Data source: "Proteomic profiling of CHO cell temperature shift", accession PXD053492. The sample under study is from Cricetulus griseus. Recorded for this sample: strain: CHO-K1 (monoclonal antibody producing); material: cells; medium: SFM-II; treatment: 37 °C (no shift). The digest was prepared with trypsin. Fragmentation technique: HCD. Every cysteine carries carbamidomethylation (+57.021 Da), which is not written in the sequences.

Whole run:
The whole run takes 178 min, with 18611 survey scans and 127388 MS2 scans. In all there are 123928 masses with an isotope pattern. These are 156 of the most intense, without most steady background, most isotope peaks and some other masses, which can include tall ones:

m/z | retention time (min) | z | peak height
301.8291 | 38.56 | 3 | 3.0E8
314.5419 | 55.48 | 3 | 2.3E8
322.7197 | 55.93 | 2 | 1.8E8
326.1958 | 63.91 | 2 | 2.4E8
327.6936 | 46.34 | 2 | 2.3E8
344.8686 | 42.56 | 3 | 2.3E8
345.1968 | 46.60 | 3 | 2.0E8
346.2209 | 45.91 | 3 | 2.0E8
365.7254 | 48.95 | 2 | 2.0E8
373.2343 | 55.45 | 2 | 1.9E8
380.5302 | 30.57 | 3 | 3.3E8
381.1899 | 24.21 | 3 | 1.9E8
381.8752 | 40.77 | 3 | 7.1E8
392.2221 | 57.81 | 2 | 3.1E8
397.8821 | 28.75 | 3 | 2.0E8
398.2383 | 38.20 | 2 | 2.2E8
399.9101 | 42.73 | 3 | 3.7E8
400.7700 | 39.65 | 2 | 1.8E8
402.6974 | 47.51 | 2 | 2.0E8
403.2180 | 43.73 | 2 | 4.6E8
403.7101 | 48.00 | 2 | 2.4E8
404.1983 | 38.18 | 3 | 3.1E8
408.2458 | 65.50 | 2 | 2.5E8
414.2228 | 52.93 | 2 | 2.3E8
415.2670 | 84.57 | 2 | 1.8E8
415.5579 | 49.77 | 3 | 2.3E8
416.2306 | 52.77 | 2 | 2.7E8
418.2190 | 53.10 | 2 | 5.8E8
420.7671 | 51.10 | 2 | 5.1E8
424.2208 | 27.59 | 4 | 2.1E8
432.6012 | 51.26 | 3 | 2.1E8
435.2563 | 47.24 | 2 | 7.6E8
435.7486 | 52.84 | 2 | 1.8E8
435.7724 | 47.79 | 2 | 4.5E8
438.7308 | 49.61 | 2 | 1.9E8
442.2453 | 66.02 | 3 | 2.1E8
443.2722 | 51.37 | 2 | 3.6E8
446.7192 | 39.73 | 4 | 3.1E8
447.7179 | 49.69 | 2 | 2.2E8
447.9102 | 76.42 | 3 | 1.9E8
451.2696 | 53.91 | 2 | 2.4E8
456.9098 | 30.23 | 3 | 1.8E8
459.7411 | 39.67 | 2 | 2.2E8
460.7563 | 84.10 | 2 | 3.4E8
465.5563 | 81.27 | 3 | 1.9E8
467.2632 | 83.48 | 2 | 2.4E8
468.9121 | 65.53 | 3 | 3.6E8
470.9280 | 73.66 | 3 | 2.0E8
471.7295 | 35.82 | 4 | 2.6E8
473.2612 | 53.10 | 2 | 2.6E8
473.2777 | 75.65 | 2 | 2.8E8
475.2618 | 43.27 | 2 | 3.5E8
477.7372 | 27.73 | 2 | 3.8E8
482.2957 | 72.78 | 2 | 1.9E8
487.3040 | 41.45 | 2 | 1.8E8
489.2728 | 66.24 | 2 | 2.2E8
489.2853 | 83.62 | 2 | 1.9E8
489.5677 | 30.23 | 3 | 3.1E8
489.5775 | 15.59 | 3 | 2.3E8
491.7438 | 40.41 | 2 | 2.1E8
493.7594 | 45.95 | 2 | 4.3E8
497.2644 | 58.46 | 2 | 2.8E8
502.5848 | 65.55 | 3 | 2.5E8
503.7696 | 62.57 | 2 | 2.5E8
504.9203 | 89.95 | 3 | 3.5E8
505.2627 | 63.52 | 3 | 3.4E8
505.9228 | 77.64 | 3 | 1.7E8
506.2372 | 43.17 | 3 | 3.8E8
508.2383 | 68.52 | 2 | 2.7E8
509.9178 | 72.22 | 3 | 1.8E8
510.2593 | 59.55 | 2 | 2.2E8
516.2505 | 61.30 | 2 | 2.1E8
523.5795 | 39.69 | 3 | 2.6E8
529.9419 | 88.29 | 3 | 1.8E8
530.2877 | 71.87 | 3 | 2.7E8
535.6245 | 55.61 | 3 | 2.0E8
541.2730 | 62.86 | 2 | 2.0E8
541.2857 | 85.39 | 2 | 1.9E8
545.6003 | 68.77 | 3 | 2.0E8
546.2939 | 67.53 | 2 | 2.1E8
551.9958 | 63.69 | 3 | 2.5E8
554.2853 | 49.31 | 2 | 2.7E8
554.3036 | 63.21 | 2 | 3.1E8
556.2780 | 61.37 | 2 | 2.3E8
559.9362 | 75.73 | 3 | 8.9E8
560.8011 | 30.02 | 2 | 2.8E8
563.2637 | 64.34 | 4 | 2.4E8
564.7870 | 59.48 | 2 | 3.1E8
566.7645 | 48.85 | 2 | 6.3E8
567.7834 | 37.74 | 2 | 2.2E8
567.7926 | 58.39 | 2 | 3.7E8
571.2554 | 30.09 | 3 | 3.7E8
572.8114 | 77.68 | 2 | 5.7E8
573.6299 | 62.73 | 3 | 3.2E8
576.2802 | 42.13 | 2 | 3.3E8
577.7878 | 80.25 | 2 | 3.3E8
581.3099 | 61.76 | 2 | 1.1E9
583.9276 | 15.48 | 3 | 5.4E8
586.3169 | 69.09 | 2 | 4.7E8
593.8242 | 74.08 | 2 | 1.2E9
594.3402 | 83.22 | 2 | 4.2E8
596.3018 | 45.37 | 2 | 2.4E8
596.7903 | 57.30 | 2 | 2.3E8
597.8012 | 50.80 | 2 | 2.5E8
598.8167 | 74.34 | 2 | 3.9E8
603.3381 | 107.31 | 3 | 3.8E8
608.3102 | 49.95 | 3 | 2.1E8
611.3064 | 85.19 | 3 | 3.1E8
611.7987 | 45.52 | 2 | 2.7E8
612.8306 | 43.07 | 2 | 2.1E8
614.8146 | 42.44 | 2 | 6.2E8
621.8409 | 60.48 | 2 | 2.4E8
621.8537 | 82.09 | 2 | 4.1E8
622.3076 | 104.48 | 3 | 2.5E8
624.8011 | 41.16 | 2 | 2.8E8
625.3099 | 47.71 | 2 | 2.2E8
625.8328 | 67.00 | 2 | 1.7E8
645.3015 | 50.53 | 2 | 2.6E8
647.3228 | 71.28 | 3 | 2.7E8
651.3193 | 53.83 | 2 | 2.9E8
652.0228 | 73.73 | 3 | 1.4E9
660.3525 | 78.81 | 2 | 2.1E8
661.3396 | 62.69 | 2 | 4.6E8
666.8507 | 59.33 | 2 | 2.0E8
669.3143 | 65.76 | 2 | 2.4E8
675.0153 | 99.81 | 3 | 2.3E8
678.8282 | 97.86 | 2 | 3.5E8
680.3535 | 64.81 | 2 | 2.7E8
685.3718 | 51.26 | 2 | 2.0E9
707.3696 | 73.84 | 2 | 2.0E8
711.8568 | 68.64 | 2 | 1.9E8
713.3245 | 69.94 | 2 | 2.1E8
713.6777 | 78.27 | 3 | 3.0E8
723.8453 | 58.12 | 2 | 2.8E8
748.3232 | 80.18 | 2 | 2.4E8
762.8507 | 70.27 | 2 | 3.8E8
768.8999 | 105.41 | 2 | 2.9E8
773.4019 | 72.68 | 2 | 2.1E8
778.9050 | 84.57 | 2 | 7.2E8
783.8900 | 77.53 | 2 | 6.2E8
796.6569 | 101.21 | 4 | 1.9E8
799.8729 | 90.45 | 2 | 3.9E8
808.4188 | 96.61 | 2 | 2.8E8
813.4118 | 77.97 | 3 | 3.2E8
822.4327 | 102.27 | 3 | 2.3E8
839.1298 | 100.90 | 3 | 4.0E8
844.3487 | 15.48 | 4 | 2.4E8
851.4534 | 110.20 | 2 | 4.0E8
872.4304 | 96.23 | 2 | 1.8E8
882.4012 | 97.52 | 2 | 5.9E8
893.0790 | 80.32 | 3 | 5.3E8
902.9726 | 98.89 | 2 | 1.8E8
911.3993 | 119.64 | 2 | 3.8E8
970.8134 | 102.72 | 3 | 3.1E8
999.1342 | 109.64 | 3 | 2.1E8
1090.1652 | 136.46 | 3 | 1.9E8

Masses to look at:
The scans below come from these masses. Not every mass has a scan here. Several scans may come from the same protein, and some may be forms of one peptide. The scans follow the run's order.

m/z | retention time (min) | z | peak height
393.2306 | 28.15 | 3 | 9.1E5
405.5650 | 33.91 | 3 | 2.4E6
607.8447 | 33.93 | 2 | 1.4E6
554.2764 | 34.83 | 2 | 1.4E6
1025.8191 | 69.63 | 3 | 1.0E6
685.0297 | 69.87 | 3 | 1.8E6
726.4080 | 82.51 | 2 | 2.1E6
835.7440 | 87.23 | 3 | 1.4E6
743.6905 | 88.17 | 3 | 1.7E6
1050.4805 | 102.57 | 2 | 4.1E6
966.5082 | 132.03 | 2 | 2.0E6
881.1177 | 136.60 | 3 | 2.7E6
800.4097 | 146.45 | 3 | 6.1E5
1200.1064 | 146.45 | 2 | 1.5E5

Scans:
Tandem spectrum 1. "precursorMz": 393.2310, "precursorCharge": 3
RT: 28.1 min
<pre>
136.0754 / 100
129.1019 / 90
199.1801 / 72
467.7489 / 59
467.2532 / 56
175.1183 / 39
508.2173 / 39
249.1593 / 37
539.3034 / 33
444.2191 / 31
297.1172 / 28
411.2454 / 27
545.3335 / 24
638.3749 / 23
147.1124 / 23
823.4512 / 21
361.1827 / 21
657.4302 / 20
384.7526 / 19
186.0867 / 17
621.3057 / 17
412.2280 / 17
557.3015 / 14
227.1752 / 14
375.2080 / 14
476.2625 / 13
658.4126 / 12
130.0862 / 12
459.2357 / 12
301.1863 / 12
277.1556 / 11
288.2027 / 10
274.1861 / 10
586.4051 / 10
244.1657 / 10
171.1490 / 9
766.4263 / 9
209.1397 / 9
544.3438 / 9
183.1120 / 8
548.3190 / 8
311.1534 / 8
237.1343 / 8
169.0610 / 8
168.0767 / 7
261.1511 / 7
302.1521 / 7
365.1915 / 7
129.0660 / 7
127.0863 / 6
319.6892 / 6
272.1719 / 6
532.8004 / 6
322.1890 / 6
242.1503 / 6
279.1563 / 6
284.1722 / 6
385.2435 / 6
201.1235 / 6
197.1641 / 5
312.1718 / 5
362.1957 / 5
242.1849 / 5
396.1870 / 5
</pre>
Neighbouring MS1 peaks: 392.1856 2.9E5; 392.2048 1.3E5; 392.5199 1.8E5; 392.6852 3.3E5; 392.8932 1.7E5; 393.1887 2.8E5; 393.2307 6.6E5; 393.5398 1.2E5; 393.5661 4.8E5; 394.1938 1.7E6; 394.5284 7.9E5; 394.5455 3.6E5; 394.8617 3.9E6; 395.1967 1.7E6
Best candidate: LIQGQVQHVR [0.99]
From: 3'-5' exoribonuclease HELZ2 (Helz2, A0A9J7G412)
Fragment assignments: 175.1183 -> y1, 199.1801 -> a2, 227.1752 -> b2, 274.1861 -> y2, 319.6892 -> y5++, 365.1915 -> internal-VQH, 375.2080 -> y6-NH3++, 411.2454 -> y3, 412.2280 -> y7++, 467.7489 -> y8-NH3++, 476.2625 -> y8++, 532.8004 -> y9++, 539.3034 -> y4, 638.3749 -> y5, 766.4263 -> y6, 823.4512 -> y7

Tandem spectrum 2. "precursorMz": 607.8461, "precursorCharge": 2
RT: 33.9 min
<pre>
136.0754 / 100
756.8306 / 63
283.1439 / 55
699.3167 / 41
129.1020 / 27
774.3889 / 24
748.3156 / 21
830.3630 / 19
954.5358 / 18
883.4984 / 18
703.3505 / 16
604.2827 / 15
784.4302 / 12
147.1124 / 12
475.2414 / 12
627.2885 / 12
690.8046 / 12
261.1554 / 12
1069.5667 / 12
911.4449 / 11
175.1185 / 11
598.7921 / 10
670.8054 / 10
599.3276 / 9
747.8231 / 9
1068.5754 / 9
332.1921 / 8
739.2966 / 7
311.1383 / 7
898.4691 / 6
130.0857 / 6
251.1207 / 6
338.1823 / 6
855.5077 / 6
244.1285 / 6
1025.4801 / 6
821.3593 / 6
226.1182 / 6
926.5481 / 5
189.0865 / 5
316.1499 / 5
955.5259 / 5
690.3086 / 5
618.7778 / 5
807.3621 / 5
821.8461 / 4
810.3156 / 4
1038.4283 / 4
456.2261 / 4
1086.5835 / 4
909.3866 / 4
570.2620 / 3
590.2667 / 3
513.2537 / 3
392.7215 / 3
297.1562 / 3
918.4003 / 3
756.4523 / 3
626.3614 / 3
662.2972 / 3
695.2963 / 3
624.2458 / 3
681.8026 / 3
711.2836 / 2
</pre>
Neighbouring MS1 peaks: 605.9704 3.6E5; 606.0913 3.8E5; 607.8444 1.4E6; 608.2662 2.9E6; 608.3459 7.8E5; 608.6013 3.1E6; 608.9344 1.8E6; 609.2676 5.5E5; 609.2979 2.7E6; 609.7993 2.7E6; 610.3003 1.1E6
Best candidate: IRDQLSAVANK [0.99]
From: COMM domain-containing protein 9 (Commd9, A0A9J7G7B9)
Fragment assignments: 129.1020 -> y1-H2O, 130.0857 -> y1-NH3, 147.1124 -> y1, 244.1285 -> y2-NH3, 261.1554 -> y2, 332.1921 -> y3, 392.7215 -> b7++, 599.3276 -> precursor-NH3++, 626.3614 -> b5, 784.4302 -> b7, 855.5077 -> a8, 883.4984 -> b8, 954.5358 -> b9, 1068.5754 -> b10
Likely interfering peptide: YFDGSGGNNHAVEHYR [z=3] - 175.1185 -> y1, 311.1383 -> b2, 338.1823 -> y2, 475.2414 -> y3, 604.2827 -> y4, 703.3505 -> y5, 774.3889 -> y6, 911.4449 -> y7

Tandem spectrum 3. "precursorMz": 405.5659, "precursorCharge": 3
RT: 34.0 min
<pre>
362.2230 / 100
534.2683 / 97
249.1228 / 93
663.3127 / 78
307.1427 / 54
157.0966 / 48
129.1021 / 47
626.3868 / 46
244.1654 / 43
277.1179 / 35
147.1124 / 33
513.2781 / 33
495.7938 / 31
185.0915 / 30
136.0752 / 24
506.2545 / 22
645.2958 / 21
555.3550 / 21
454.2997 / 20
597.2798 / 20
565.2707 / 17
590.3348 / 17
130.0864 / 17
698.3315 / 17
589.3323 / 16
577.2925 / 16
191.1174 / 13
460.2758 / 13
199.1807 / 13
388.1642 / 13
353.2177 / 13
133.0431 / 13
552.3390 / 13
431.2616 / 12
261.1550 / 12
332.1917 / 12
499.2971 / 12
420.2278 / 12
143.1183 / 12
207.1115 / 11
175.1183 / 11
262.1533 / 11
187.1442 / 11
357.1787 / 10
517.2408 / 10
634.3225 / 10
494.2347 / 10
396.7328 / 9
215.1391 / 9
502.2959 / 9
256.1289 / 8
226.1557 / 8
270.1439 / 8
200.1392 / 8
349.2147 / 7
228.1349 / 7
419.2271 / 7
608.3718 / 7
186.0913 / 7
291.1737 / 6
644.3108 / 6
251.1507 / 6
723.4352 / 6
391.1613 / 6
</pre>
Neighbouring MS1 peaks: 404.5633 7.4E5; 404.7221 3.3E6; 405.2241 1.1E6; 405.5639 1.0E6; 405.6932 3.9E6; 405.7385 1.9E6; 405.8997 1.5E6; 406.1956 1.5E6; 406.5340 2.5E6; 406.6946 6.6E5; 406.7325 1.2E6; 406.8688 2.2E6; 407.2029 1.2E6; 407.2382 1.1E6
The same neutral mass as scan 2, in a different charge state and at about the same time. Recurring here: that scan's y1, y2 and y3.
Best candidate: IRDQLSAVANK [0.90]
From: COMM domain-containing protein 9 (Commd9, A0A9J7G7B9)
Fragment assignments: 129.1021 -> y1-H2O, 130.0864 -> y1-NH3, 147.1124 -> y1, 261.1550 -> y2, 332.1917 -> y3, 431.2616 -> y4, 502.2959 -> y5, 513.2781 -> b4, 589.3323 -> y6
Likely interfering peptide: SPATPLPK [z=2] - 185.0915 -> b2, 244.1654 -> y2, 256.1289 -> b3, 357.1787 -> b4, 454.2997 -> y4, 626.3868 -> y6, 723.4352 -> y7

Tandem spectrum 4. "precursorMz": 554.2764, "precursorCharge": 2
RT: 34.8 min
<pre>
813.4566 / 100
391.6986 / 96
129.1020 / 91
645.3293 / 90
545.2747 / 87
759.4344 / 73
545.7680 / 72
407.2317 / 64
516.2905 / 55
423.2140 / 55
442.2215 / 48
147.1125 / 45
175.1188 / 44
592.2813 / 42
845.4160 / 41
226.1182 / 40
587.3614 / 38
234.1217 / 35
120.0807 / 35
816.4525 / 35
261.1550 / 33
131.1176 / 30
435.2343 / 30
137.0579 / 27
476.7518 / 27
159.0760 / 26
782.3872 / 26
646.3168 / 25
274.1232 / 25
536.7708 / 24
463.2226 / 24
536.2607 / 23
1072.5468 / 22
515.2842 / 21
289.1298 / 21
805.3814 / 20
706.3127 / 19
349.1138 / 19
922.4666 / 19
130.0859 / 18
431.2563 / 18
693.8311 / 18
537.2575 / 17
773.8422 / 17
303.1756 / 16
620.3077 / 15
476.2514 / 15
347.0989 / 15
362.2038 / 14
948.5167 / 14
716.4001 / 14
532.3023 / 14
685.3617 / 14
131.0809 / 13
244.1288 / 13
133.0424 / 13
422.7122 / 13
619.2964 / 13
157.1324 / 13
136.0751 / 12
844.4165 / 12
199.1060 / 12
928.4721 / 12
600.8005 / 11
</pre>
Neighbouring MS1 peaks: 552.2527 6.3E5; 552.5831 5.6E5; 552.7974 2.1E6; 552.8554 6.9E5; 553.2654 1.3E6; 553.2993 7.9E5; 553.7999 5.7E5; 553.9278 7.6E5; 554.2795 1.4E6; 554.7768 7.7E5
Best candidate: [-17.0265]-QLTHENVQR [0.99]
From: Splicing factor 3A subunit 3 (Sf3a3, G3HE04)
Fragment assignments: 175.1188 -> y1, 303.1756 -> y2, 391.6986 -> y6++, 435.2343 -> a4, 442.2215 -> y7++, 463.2226 -> b4, 516.2905 -> y4, 545.2747 -> precursor-H2O++, 545.7680 -> precursor-NH3++, 645.3293 -> y5, 706.3127 -> b6, 782.3872 -> y6, 805.3814 -> b7

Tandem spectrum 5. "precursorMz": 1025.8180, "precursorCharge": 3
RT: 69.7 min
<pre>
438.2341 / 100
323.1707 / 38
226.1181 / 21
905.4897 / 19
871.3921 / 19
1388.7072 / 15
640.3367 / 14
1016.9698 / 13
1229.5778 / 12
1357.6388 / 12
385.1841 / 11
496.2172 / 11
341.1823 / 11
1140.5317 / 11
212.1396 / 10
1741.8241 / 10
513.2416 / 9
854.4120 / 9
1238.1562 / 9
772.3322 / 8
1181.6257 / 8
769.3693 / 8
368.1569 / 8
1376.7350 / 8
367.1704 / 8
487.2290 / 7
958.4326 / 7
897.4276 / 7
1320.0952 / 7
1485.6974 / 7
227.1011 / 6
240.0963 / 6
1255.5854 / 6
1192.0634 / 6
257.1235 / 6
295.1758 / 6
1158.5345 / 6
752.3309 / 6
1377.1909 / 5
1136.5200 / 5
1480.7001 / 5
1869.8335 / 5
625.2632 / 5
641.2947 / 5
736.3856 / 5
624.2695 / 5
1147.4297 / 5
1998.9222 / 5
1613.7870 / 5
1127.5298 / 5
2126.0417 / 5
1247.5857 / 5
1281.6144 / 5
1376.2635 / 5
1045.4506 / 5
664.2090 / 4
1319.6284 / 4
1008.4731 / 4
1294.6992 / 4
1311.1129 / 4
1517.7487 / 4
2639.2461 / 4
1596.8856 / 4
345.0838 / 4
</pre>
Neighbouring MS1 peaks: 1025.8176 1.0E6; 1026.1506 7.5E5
Best candidate: TQHEEFVSSLAQQQQQQQQQQQPPQP [0.99]
From: Calcium homeostasis endoplasmic reticulum protein isoform X3 (Cherp, A0A9J7H7E3)
Fragment assignments: 226.1181 -> y2-H2O, 227.1011 -> y2-NH3, 240.0963 -> b4-NH3++, 257.1235 -> internal-QQ, 323.1707 -> y3-H2O, 341.1823 -> y3, 367.1704 -> b3, 385.1841 -> internal-QQQ, 438.2341 -> y4, 496.2172 -> b4, 513.2416 -> internal-QQQQ, 625.2632 -> b5, 772.3322 -> b6, 871.3921 -> b7, 958.4326 -> b8, 1045.4506 -> b9, 1127.5298 -> b19++, 1140.5317 -> b10-H2O, 1158.5345 -> b10, 1229.5778 -> b11, 1255.5854 -> b21++, 1311.1129 -> b22-NH3++, 1319.6284 -> b22++, 1357.6388 -> b12, 1480.7001 -> b25++, 1485.6974 -> b13, 1613.7870 -> b14, 1741.8241 -> b15

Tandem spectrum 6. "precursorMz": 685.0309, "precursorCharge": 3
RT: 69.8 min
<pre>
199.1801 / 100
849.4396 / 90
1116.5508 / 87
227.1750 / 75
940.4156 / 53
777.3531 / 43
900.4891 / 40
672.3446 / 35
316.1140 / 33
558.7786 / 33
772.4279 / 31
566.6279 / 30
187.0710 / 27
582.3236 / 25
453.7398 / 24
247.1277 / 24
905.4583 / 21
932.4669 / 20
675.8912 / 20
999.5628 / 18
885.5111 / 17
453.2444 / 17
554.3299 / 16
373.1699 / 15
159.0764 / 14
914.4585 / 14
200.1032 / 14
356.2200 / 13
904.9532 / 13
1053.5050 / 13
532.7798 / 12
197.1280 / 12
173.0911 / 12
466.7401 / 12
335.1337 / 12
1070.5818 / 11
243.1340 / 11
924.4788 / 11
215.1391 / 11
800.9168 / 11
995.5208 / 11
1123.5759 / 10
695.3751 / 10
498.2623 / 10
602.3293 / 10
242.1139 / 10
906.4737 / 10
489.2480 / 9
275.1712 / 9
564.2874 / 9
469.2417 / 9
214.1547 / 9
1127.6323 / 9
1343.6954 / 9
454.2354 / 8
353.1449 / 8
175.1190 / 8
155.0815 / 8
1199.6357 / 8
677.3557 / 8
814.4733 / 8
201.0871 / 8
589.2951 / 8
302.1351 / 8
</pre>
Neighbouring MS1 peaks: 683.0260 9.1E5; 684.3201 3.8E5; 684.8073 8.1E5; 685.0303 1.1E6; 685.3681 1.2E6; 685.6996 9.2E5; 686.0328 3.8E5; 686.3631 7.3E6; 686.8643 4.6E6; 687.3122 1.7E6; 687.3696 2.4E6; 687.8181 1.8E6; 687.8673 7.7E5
Best candidate: LLEPGSLGGIPSPSKSEEQK [0.90]
From: Mitochondrial import inner membrane translocase subunit TIM22 (Timm22, G3HTH2)
Fragment assignments: 155.0815 -> internal-PG, 199.1801 -> a2, 215.1391 -> internal-LE-CO, 227.1750 -> b2, 242.1139 -> internal-PGS, 243.1340 -> internal-LE, 275.1712 -> y2, 302.1351 -> y5-NH3++, 356.2200 -> b3, 466.7401 -> y8++, 469.2417 -> internal-PGSLGG, 558.7786 -> y10++, 566.6279 -> y17+++, 672.3446 -> y13++, 800.9168 -> y16++, 849.4396 -> y17++, 904.9532 -> y18-H2O++, 905.4583 -> y18-NH3++, 914.4585 -> y8-H2O, 932.4669 -> y8, 1116.5508 -> y10, 1343.6954 -> y13

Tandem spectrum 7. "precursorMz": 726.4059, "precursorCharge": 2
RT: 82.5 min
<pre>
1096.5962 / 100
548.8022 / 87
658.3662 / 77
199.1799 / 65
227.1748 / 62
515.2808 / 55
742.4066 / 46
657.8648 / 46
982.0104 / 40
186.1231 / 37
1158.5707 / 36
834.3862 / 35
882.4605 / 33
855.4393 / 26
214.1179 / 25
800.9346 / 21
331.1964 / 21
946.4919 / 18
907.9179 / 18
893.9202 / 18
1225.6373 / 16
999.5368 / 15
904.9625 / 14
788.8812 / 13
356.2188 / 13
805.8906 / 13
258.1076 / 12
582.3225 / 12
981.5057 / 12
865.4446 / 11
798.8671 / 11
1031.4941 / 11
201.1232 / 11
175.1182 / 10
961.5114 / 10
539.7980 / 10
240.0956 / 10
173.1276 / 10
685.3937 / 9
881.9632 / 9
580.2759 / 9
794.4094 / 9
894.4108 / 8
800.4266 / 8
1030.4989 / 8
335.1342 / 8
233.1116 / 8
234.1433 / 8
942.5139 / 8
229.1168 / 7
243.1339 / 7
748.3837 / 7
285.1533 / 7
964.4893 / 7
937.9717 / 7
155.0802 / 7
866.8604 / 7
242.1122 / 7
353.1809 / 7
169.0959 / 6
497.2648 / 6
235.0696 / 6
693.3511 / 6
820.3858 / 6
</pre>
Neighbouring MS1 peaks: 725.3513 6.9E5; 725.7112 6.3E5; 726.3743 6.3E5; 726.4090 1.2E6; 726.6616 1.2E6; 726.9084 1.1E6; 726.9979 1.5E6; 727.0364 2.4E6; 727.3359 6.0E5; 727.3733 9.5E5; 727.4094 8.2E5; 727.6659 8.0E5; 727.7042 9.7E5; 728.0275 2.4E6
Relative to scan 6, this peptide measures about 601.27 Da lighter. Shared peaks include that scan's b2 and b3. Shifted by that mass, divided by the ion's charge: scan 6's y8 to 331.1964 (y3 here), y10 to 515.2808 (y5 here), y13 to 742.4066 (y8 here), y17++ to 548.8022 (y12++ here).
Best candidate: LLEPGSLGGIPSPSK [0.99]
From: Mitochondrial import inner membrane translocase subunit TIM22 (Timm22, G3HTH2)
Fragment assignments: 155.0802 -> internal-PG, 173.1276 -> internal-SL-CO, 199.1799 -> a2, 201.1232 -> internal-SL, 227.1748 -> b2, 234.1433 -> y2, 242.1122 -> internal-PGS, 243.1339 -> internal-LE, 331.1964 -> y3, 356.2188 -> b3, 497.2648 -> y5-H2O, 515.2808 -> y5, 539.7980 -> y12-H2O++, 548.8022 -> y12++, 742.4066 -> y8, 942.5139 -> y10, 999.5368 -> y11, 1096.5962 -> y12, 1225.6373 -> y13

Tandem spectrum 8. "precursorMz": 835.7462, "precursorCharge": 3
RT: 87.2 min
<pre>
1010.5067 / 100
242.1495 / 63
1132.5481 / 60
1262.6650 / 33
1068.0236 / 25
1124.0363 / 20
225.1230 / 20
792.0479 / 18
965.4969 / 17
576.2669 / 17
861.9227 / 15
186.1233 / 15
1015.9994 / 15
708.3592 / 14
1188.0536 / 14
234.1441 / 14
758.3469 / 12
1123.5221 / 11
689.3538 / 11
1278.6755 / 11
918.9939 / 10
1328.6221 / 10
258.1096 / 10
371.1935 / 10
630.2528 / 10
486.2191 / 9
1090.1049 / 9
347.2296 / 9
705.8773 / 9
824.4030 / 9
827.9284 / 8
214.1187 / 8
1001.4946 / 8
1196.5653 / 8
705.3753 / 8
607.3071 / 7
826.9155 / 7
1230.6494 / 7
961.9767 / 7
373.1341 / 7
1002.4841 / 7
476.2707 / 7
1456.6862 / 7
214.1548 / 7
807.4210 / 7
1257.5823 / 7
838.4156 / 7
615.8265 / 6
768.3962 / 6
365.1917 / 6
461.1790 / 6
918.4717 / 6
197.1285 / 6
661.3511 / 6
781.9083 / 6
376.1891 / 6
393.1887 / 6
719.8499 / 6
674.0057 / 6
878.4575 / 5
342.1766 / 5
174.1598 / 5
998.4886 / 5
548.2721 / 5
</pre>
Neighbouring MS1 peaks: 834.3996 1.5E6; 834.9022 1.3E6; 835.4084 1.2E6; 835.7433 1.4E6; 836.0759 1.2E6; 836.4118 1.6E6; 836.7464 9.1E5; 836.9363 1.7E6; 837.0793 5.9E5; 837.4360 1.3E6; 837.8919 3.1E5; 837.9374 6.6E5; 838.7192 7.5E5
Best candidate: IQEDPSLCGDKPSISAVTMELSK [0.99]
From: COMM domain-containing protein 9 (Commd9, A0A9J7G7B9)
Fragment assignments: 214.1548 -> a2, 225.1230 -> b2-NH3, 234.1441 -> y2, 242.1495 -> b2, 258.1096 -> internal-QE, 347.2296 -> y3, 371.1935 -> b3, 373.1341 -> internal-QED, 461.1790 -> internal-CGDK, 476.2707 -> y4, 486.2191 -> b4, 607.3071 -> y5, 630.2528 -> internal-PSLCGD, 708.3592 -> y6, 781.9083 -> y15++, 807.4210 -> y7, 861.9227 -> y16++, 878.4575 -> y8, 918.4717 -> y17++, 961.9767 -> y18++, 965.4969 -> y9, 1001.4946 -> y19-H2O++, 1010.5067 -> y19++, 1068.0236 -> y20++, 1123.5221 -> y21-H2O++, 1124.0363 -> y21-NH3++, 1132.5481 -> y21++, 1188.0536 -> y22-NH3++, 1196.5653 -> y22++, 1262.6650 -> y12

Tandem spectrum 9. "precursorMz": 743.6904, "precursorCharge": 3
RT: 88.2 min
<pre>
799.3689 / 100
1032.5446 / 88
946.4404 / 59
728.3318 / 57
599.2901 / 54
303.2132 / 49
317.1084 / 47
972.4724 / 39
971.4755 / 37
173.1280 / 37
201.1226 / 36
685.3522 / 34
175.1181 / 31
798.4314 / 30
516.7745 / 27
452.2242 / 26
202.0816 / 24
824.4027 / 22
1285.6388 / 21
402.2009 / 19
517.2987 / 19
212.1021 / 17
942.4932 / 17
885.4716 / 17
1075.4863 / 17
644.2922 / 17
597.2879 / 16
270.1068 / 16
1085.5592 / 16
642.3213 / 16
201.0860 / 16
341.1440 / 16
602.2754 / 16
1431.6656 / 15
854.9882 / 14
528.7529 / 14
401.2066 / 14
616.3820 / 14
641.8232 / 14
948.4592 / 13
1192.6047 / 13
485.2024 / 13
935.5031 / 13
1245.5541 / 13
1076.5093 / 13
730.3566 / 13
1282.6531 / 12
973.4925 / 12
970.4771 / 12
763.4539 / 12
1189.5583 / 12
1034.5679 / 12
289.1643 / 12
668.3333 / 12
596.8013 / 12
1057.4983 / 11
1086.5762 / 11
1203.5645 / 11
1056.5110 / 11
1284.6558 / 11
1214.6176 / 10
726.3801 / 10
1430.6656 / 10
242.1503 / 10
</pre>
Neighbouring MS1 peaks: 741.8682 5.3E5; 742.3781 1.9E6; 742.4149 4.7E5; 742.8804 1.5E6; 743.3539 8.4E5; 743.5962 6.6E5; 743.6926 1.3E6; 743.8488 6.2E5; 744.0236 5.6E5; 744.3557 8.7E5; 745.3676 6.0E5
Best candidate: KEELNAISGPNEFAEFYNR selected as M+1 [0.85]
From: Splicing factor 3A subunit 3 (Sf3a3, G3HE04)
Fragment assignments: 175.1181 -> y1, 289.1643 -> y2, 341.1440 -> internal-PNE, 452.2242 -> y3, 597.2879 -> b5-NH3, 599.2901 -> y4, 641.8232 -> b12++, 642.3213 -> b12++ M+1, 668.3333 -> b6-NH3, 685.3522 -> b6, 728.3318 -> y5, 798.4314 -> b7, 799.3689 -> y6, 885.4716 -> b8, 942.4932 -> b9, 946.4404 -> y7, 1075.4863 -> y8

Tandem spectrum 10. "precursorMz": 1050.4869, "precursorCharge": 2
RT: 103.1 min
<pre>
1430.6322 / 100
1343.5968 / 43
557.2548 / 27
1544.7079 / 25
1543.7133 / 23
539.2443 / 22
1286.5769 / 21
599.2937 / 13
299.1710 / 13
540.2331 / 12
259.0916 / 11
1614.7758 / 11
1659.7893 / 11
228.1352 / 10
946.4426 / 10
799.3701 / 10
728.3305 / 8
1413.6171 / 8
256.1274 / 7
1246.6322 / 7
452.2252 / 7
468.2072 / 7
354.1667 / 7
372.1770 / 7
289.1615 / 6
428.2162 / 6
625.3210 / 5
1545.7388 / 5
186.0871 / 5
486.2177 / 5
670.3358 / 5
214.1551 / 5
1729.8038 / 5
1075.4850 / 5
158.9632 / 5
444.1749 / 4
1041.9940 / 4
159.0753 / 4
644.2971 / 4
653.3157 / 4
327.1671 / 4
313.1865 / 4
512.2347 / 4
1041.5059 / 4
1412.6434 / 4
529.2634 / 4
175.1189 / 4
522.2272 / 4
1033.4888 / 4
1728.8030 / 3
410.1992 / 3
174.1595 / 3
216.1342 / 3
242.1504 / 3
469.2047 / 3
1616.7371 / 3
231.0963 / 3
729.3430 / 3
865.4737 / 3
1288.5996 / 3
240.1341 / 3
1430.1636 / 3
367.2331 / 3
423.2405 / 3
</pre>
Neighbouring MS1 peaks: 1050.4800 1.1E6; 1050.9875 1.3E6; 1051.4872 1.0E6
Best candidate: EELNAISGPNEFAEFYNR [0.99]
From: Splicing factor 3A subunit 3 (Sf3a3, G3HE04)
Fragment assignments: 175.1189 -> y1, 186.0871 -> internal-NA, 228.1352 -> internal-LN, 231.0963 -> a2, 259.0916 -> b2, 289.1615 -> y2, 299.1710 -> internal-LNA, 354.1667 -> b3-H2O, 372.1770 -> b3, 428.2162 -> internal-ELNA, 452.2252 -> y3, 468.2072 -> b4-H2O, 486.2177 -> b4, 529.2634 -> a5, 539.2443 -> b5-H2O, 540.2331 -> b5-NH3, 557.2548 -> b5, 599.2937 -> y4, 653.3157 -> b6-NH3, 670.3358 -> b6, 728.3305 -> y5, 799.3701 -> y6, 946.4426 -> y7, 1075.4850 -> y8, 1286.5769 -> y10, 1343.5968 -> y11, 1413.6171 -> y12-NH3, 1430.6322 -> y12, 1543.7133 -> y13, 1544.7079 -> y13 M+1, 1728.8030 -> y15, 1729.8038 -> y15 M+1

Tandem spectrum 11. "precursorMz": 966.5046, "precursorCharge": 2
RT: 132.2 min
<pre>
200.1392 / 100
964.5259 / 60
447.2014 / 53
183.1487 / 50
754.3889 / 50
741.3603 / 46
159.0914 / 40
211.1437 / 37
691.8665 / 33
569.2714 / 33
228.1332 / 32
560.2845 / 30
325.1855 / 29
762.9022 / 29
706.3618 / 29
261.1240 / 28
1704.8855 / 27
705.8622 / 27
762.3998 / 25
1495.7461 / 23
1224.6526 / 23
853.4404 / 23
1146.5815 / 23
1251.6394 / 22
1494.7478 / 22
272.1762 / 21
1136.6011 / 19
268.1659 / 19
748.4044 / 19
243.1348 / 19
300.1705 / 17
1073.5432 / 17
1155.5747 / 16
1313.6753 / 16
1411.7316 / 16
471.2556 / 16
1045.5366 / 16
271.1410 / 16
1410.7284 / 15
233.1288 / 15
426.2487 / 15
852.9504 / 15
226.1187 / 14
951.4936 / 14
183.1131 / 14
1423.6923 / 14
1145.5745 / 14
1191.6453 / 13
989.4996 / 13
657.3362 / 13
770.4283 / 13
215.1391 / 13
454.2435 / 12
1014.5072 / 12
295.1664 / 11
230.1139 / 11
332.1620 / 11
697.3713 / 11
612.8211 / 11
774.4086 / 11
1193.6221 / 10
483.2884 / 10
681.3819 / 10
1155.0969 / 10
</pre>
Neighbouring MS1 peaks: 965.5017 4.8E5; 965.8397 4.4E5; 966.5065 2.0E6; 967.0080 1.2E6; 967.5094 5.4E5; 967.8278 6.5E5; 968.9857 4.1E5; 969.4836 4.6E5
Best candidate: NLPLGWDGKPIPYWLY [0.99]
From: Splicing factor 3A subunit 3 (Sf3a3, G3HE04)
Fragment assignments: 159.0914 -> Imm-W, 200.1392 -> a2, 228.1332 -> b2, 268.1659 -> internal-PLG, 295.1664 -> y2, 325.1855 -> b3, 447.2014 -> internal-PYW, 454.2435 -> internal-PLGW, 560.2845 -> internal-IPYW, 569.2714 -> internal-PLGWD, 657.3362 -> internal-PIPYW, 681.3819 -> b6, 741.3603 -> y5, 770.4283 -> internal-PIPYWL, 852.9504 -> y14++, 951.4936 -> y7, 1136.6011 -> y9, 1191.6453 -> b11, 1251.6394 -> y10, 1494.7478 -> y12, 1495.7461 -> y12 M+1, 1704.8855 -> y14

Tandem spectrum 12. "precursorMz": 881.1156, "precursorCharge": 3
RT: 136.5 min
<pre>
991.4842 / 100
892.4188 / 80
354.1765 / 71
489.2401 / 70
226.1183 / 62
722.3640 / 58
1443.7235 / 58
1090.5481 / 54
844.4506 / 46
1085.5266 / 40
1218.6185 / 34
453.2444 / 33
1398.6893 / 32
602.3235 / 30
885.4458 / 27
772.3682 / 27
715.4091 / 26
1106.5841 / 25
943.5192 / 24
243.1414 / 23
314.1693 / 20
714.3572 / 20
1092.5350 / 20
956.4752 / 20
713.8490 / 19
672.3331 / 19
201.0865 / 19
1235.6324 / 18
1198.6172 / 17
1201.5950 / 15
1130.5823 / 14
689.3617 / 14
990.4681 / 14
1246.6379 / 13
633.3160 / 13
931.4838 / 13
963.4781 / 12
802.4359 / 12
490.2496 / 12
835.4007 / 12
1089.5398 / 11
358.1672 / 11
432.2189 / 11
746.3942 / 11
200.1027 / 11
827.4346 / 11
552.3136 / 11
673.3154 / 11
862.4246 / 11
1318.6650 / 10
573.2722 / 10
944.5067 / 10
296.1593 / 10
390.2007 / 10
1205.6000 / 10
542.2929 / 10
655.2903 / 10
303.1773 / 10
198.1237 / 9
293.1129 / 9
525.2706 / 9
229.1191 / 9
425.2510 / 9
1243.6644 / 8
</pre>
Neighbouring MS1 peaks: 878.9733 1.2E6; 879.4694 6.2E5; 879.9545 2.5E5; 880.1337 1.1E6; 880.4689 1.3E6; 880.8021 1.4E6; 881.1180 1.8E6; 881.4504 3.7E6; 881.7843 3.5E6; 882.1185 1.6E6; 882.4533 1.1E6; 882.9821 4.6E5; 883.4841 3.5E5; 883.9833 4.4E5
Best candidate: NKDIAFLEAQIYEYVEILGEQR [0.99]
From: Splicing factor 3A subunit 3 (Sf3a3, G3HE04)
Fragment assignments: 226.1183 -> b2-NH3, 243.1414 -> b2, 296.1593 -> internal-LEA-H2O, 303.1773 -> y2, 314.1693 -> internal-LEA, 358.1672 -> b3, 390.2007 -> internal-FLE, 432.2189 -> y3, 453.2444 -> b4-H2O, 489.2401 -> y4, 525.2706 -> b5-NH3, 542.2929 -> b5, 602.3235 -> y5, 672.3331 -> b6-NH3, 689.3617 -> b6, 715.4091 -> y6, 844.4506 -> y7, 931.4838 -> b8, 943.5192 -> y8, 1106.5841 -> y9, 1130.5823 -> b10, 1235.6324 -> y10, 1243.6644 -> b11, 1398.6893 -> y11

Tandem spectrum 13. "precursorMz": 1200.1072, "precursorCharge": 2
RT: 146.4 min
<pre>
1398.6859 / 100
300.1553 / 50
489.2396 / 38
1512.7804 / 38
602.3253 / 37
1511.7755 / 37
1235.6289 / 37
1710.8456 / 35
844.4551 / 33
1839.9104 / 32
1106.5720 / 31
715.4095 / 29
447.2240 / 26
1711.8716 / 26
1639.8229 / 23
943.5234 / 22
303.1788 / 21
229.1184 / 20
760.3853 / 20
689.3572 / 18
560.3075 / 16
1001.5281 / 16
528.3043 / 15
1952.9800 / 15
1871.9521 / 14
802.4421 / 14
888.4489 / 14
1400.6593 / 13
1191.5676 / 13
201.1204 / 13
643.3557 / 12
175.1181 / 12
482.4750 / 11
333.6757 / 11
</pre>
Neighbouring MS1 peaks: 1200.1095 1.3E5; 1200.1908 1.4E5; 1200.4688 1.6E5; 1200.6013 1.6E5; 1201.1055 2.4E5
Relative to scan 12, this peptide measures about 242.13 Da lighter. The peaks in common include scan 12's y4, y5, y6, y7, y8, y9, y10 and y11. Moved by the same mass: scan 12's b8 to 689.3572 (b6 here), b10 to 888.4489 (b8 here), b11 to 1001.5281 (b9 here).
Best candidate: DIAFLEAQIYEYVEILGEQR [0.99]
From: Splicing factor 3A subunit 3 (Sf3a3, G3HE04)
Fragment assignments: 175.1181 -> y1, 201.1204 -> a2, 229.1184 -> b2, 300.1553 -> b3, 303.1788 -> y2, 447.2240 -> b4, 489.2396 -> y4, 560.3075 -> b5, 602.3253 -> y5, 689.3572 -> b6, 715.4095 -> y6, 760.3853 -> b7, 844.4551 -> y7, 888.4489 -> b8, 943.5234 -> y8, 1001.5281 -> b9, 1106.5720 -> y9, 1235.6289 -> y10, 1398.6859 -> y11, 1511.7755 -> y12, 1512.7804 -> y12 M+1, 1639.8229 -> y13, 1710.8456 -> y14, 1839.9104 -> y15, 1952.9800 -> y16

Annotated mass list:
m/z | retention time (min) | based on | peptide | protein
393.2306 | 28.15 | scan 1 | LIQGQVQHVR | Helz2
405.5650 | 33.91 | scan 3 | IRDQLSAVANK | Commd9
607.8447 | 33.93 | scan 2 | IRDQLSAVANK | Commd9
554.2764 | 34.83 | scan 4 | [-17.0265]-QLTHENVQR | Sf3a3
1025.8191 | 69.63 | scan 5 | TQHEEFVSSLAQQQQQQQQQQQPPQP | Cherp
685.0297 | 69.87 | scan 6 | LLEPGSLGGIPSPSKSEEQK | Timm22
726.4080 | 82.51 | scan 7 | LLEPGSLGGIPSPSK | Timm22
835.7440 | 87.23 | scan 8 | IQEDPSLCGDKPSISAVTMELSK | Commd9
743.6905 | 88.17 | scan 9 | KEELNAISGPNEFAEFYNR selected as M+1 | Sf3a3
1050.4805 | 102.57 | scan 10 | EELNAISGPNEFAEFYNR | Sf3a3
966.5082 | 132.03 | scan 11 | NLPLGWDGKPIPYWLY | Sf3a3
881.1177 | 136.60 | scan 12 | NKDIAFLEAQIYEYVEILGEQR | Sf3a3
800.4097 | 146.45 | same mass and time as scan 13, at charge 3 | DIAFLEAQIYEYVEILGEQR | Sf3a3
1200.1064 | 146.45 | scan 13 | DIAFLEAQIYEYVEILGEQR | Sf3a3

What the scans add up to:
- Scans 2, 3 and 8: 2 peptides of COMM domain-containing protein 9 (Commd9, A0A9J7G7B9). These scans cover residues 174-196 and 209-219 of its 219 residues.
- Scans 4, 9, 10, 11, 12 and 13: 6 peptides of Splicing factor 3A subunit 3 (Sf3a3, G3HE04). These scans cover residues 69-87, 317-347 and 382-397 of its 501 residues.
- Scans 6 and 7: 2 peptides of Mitochondrial import inner membrane translocase subunit TIM22 (Timm22, G3HTH2). These scans cover residues 41-60 of its 194 residues.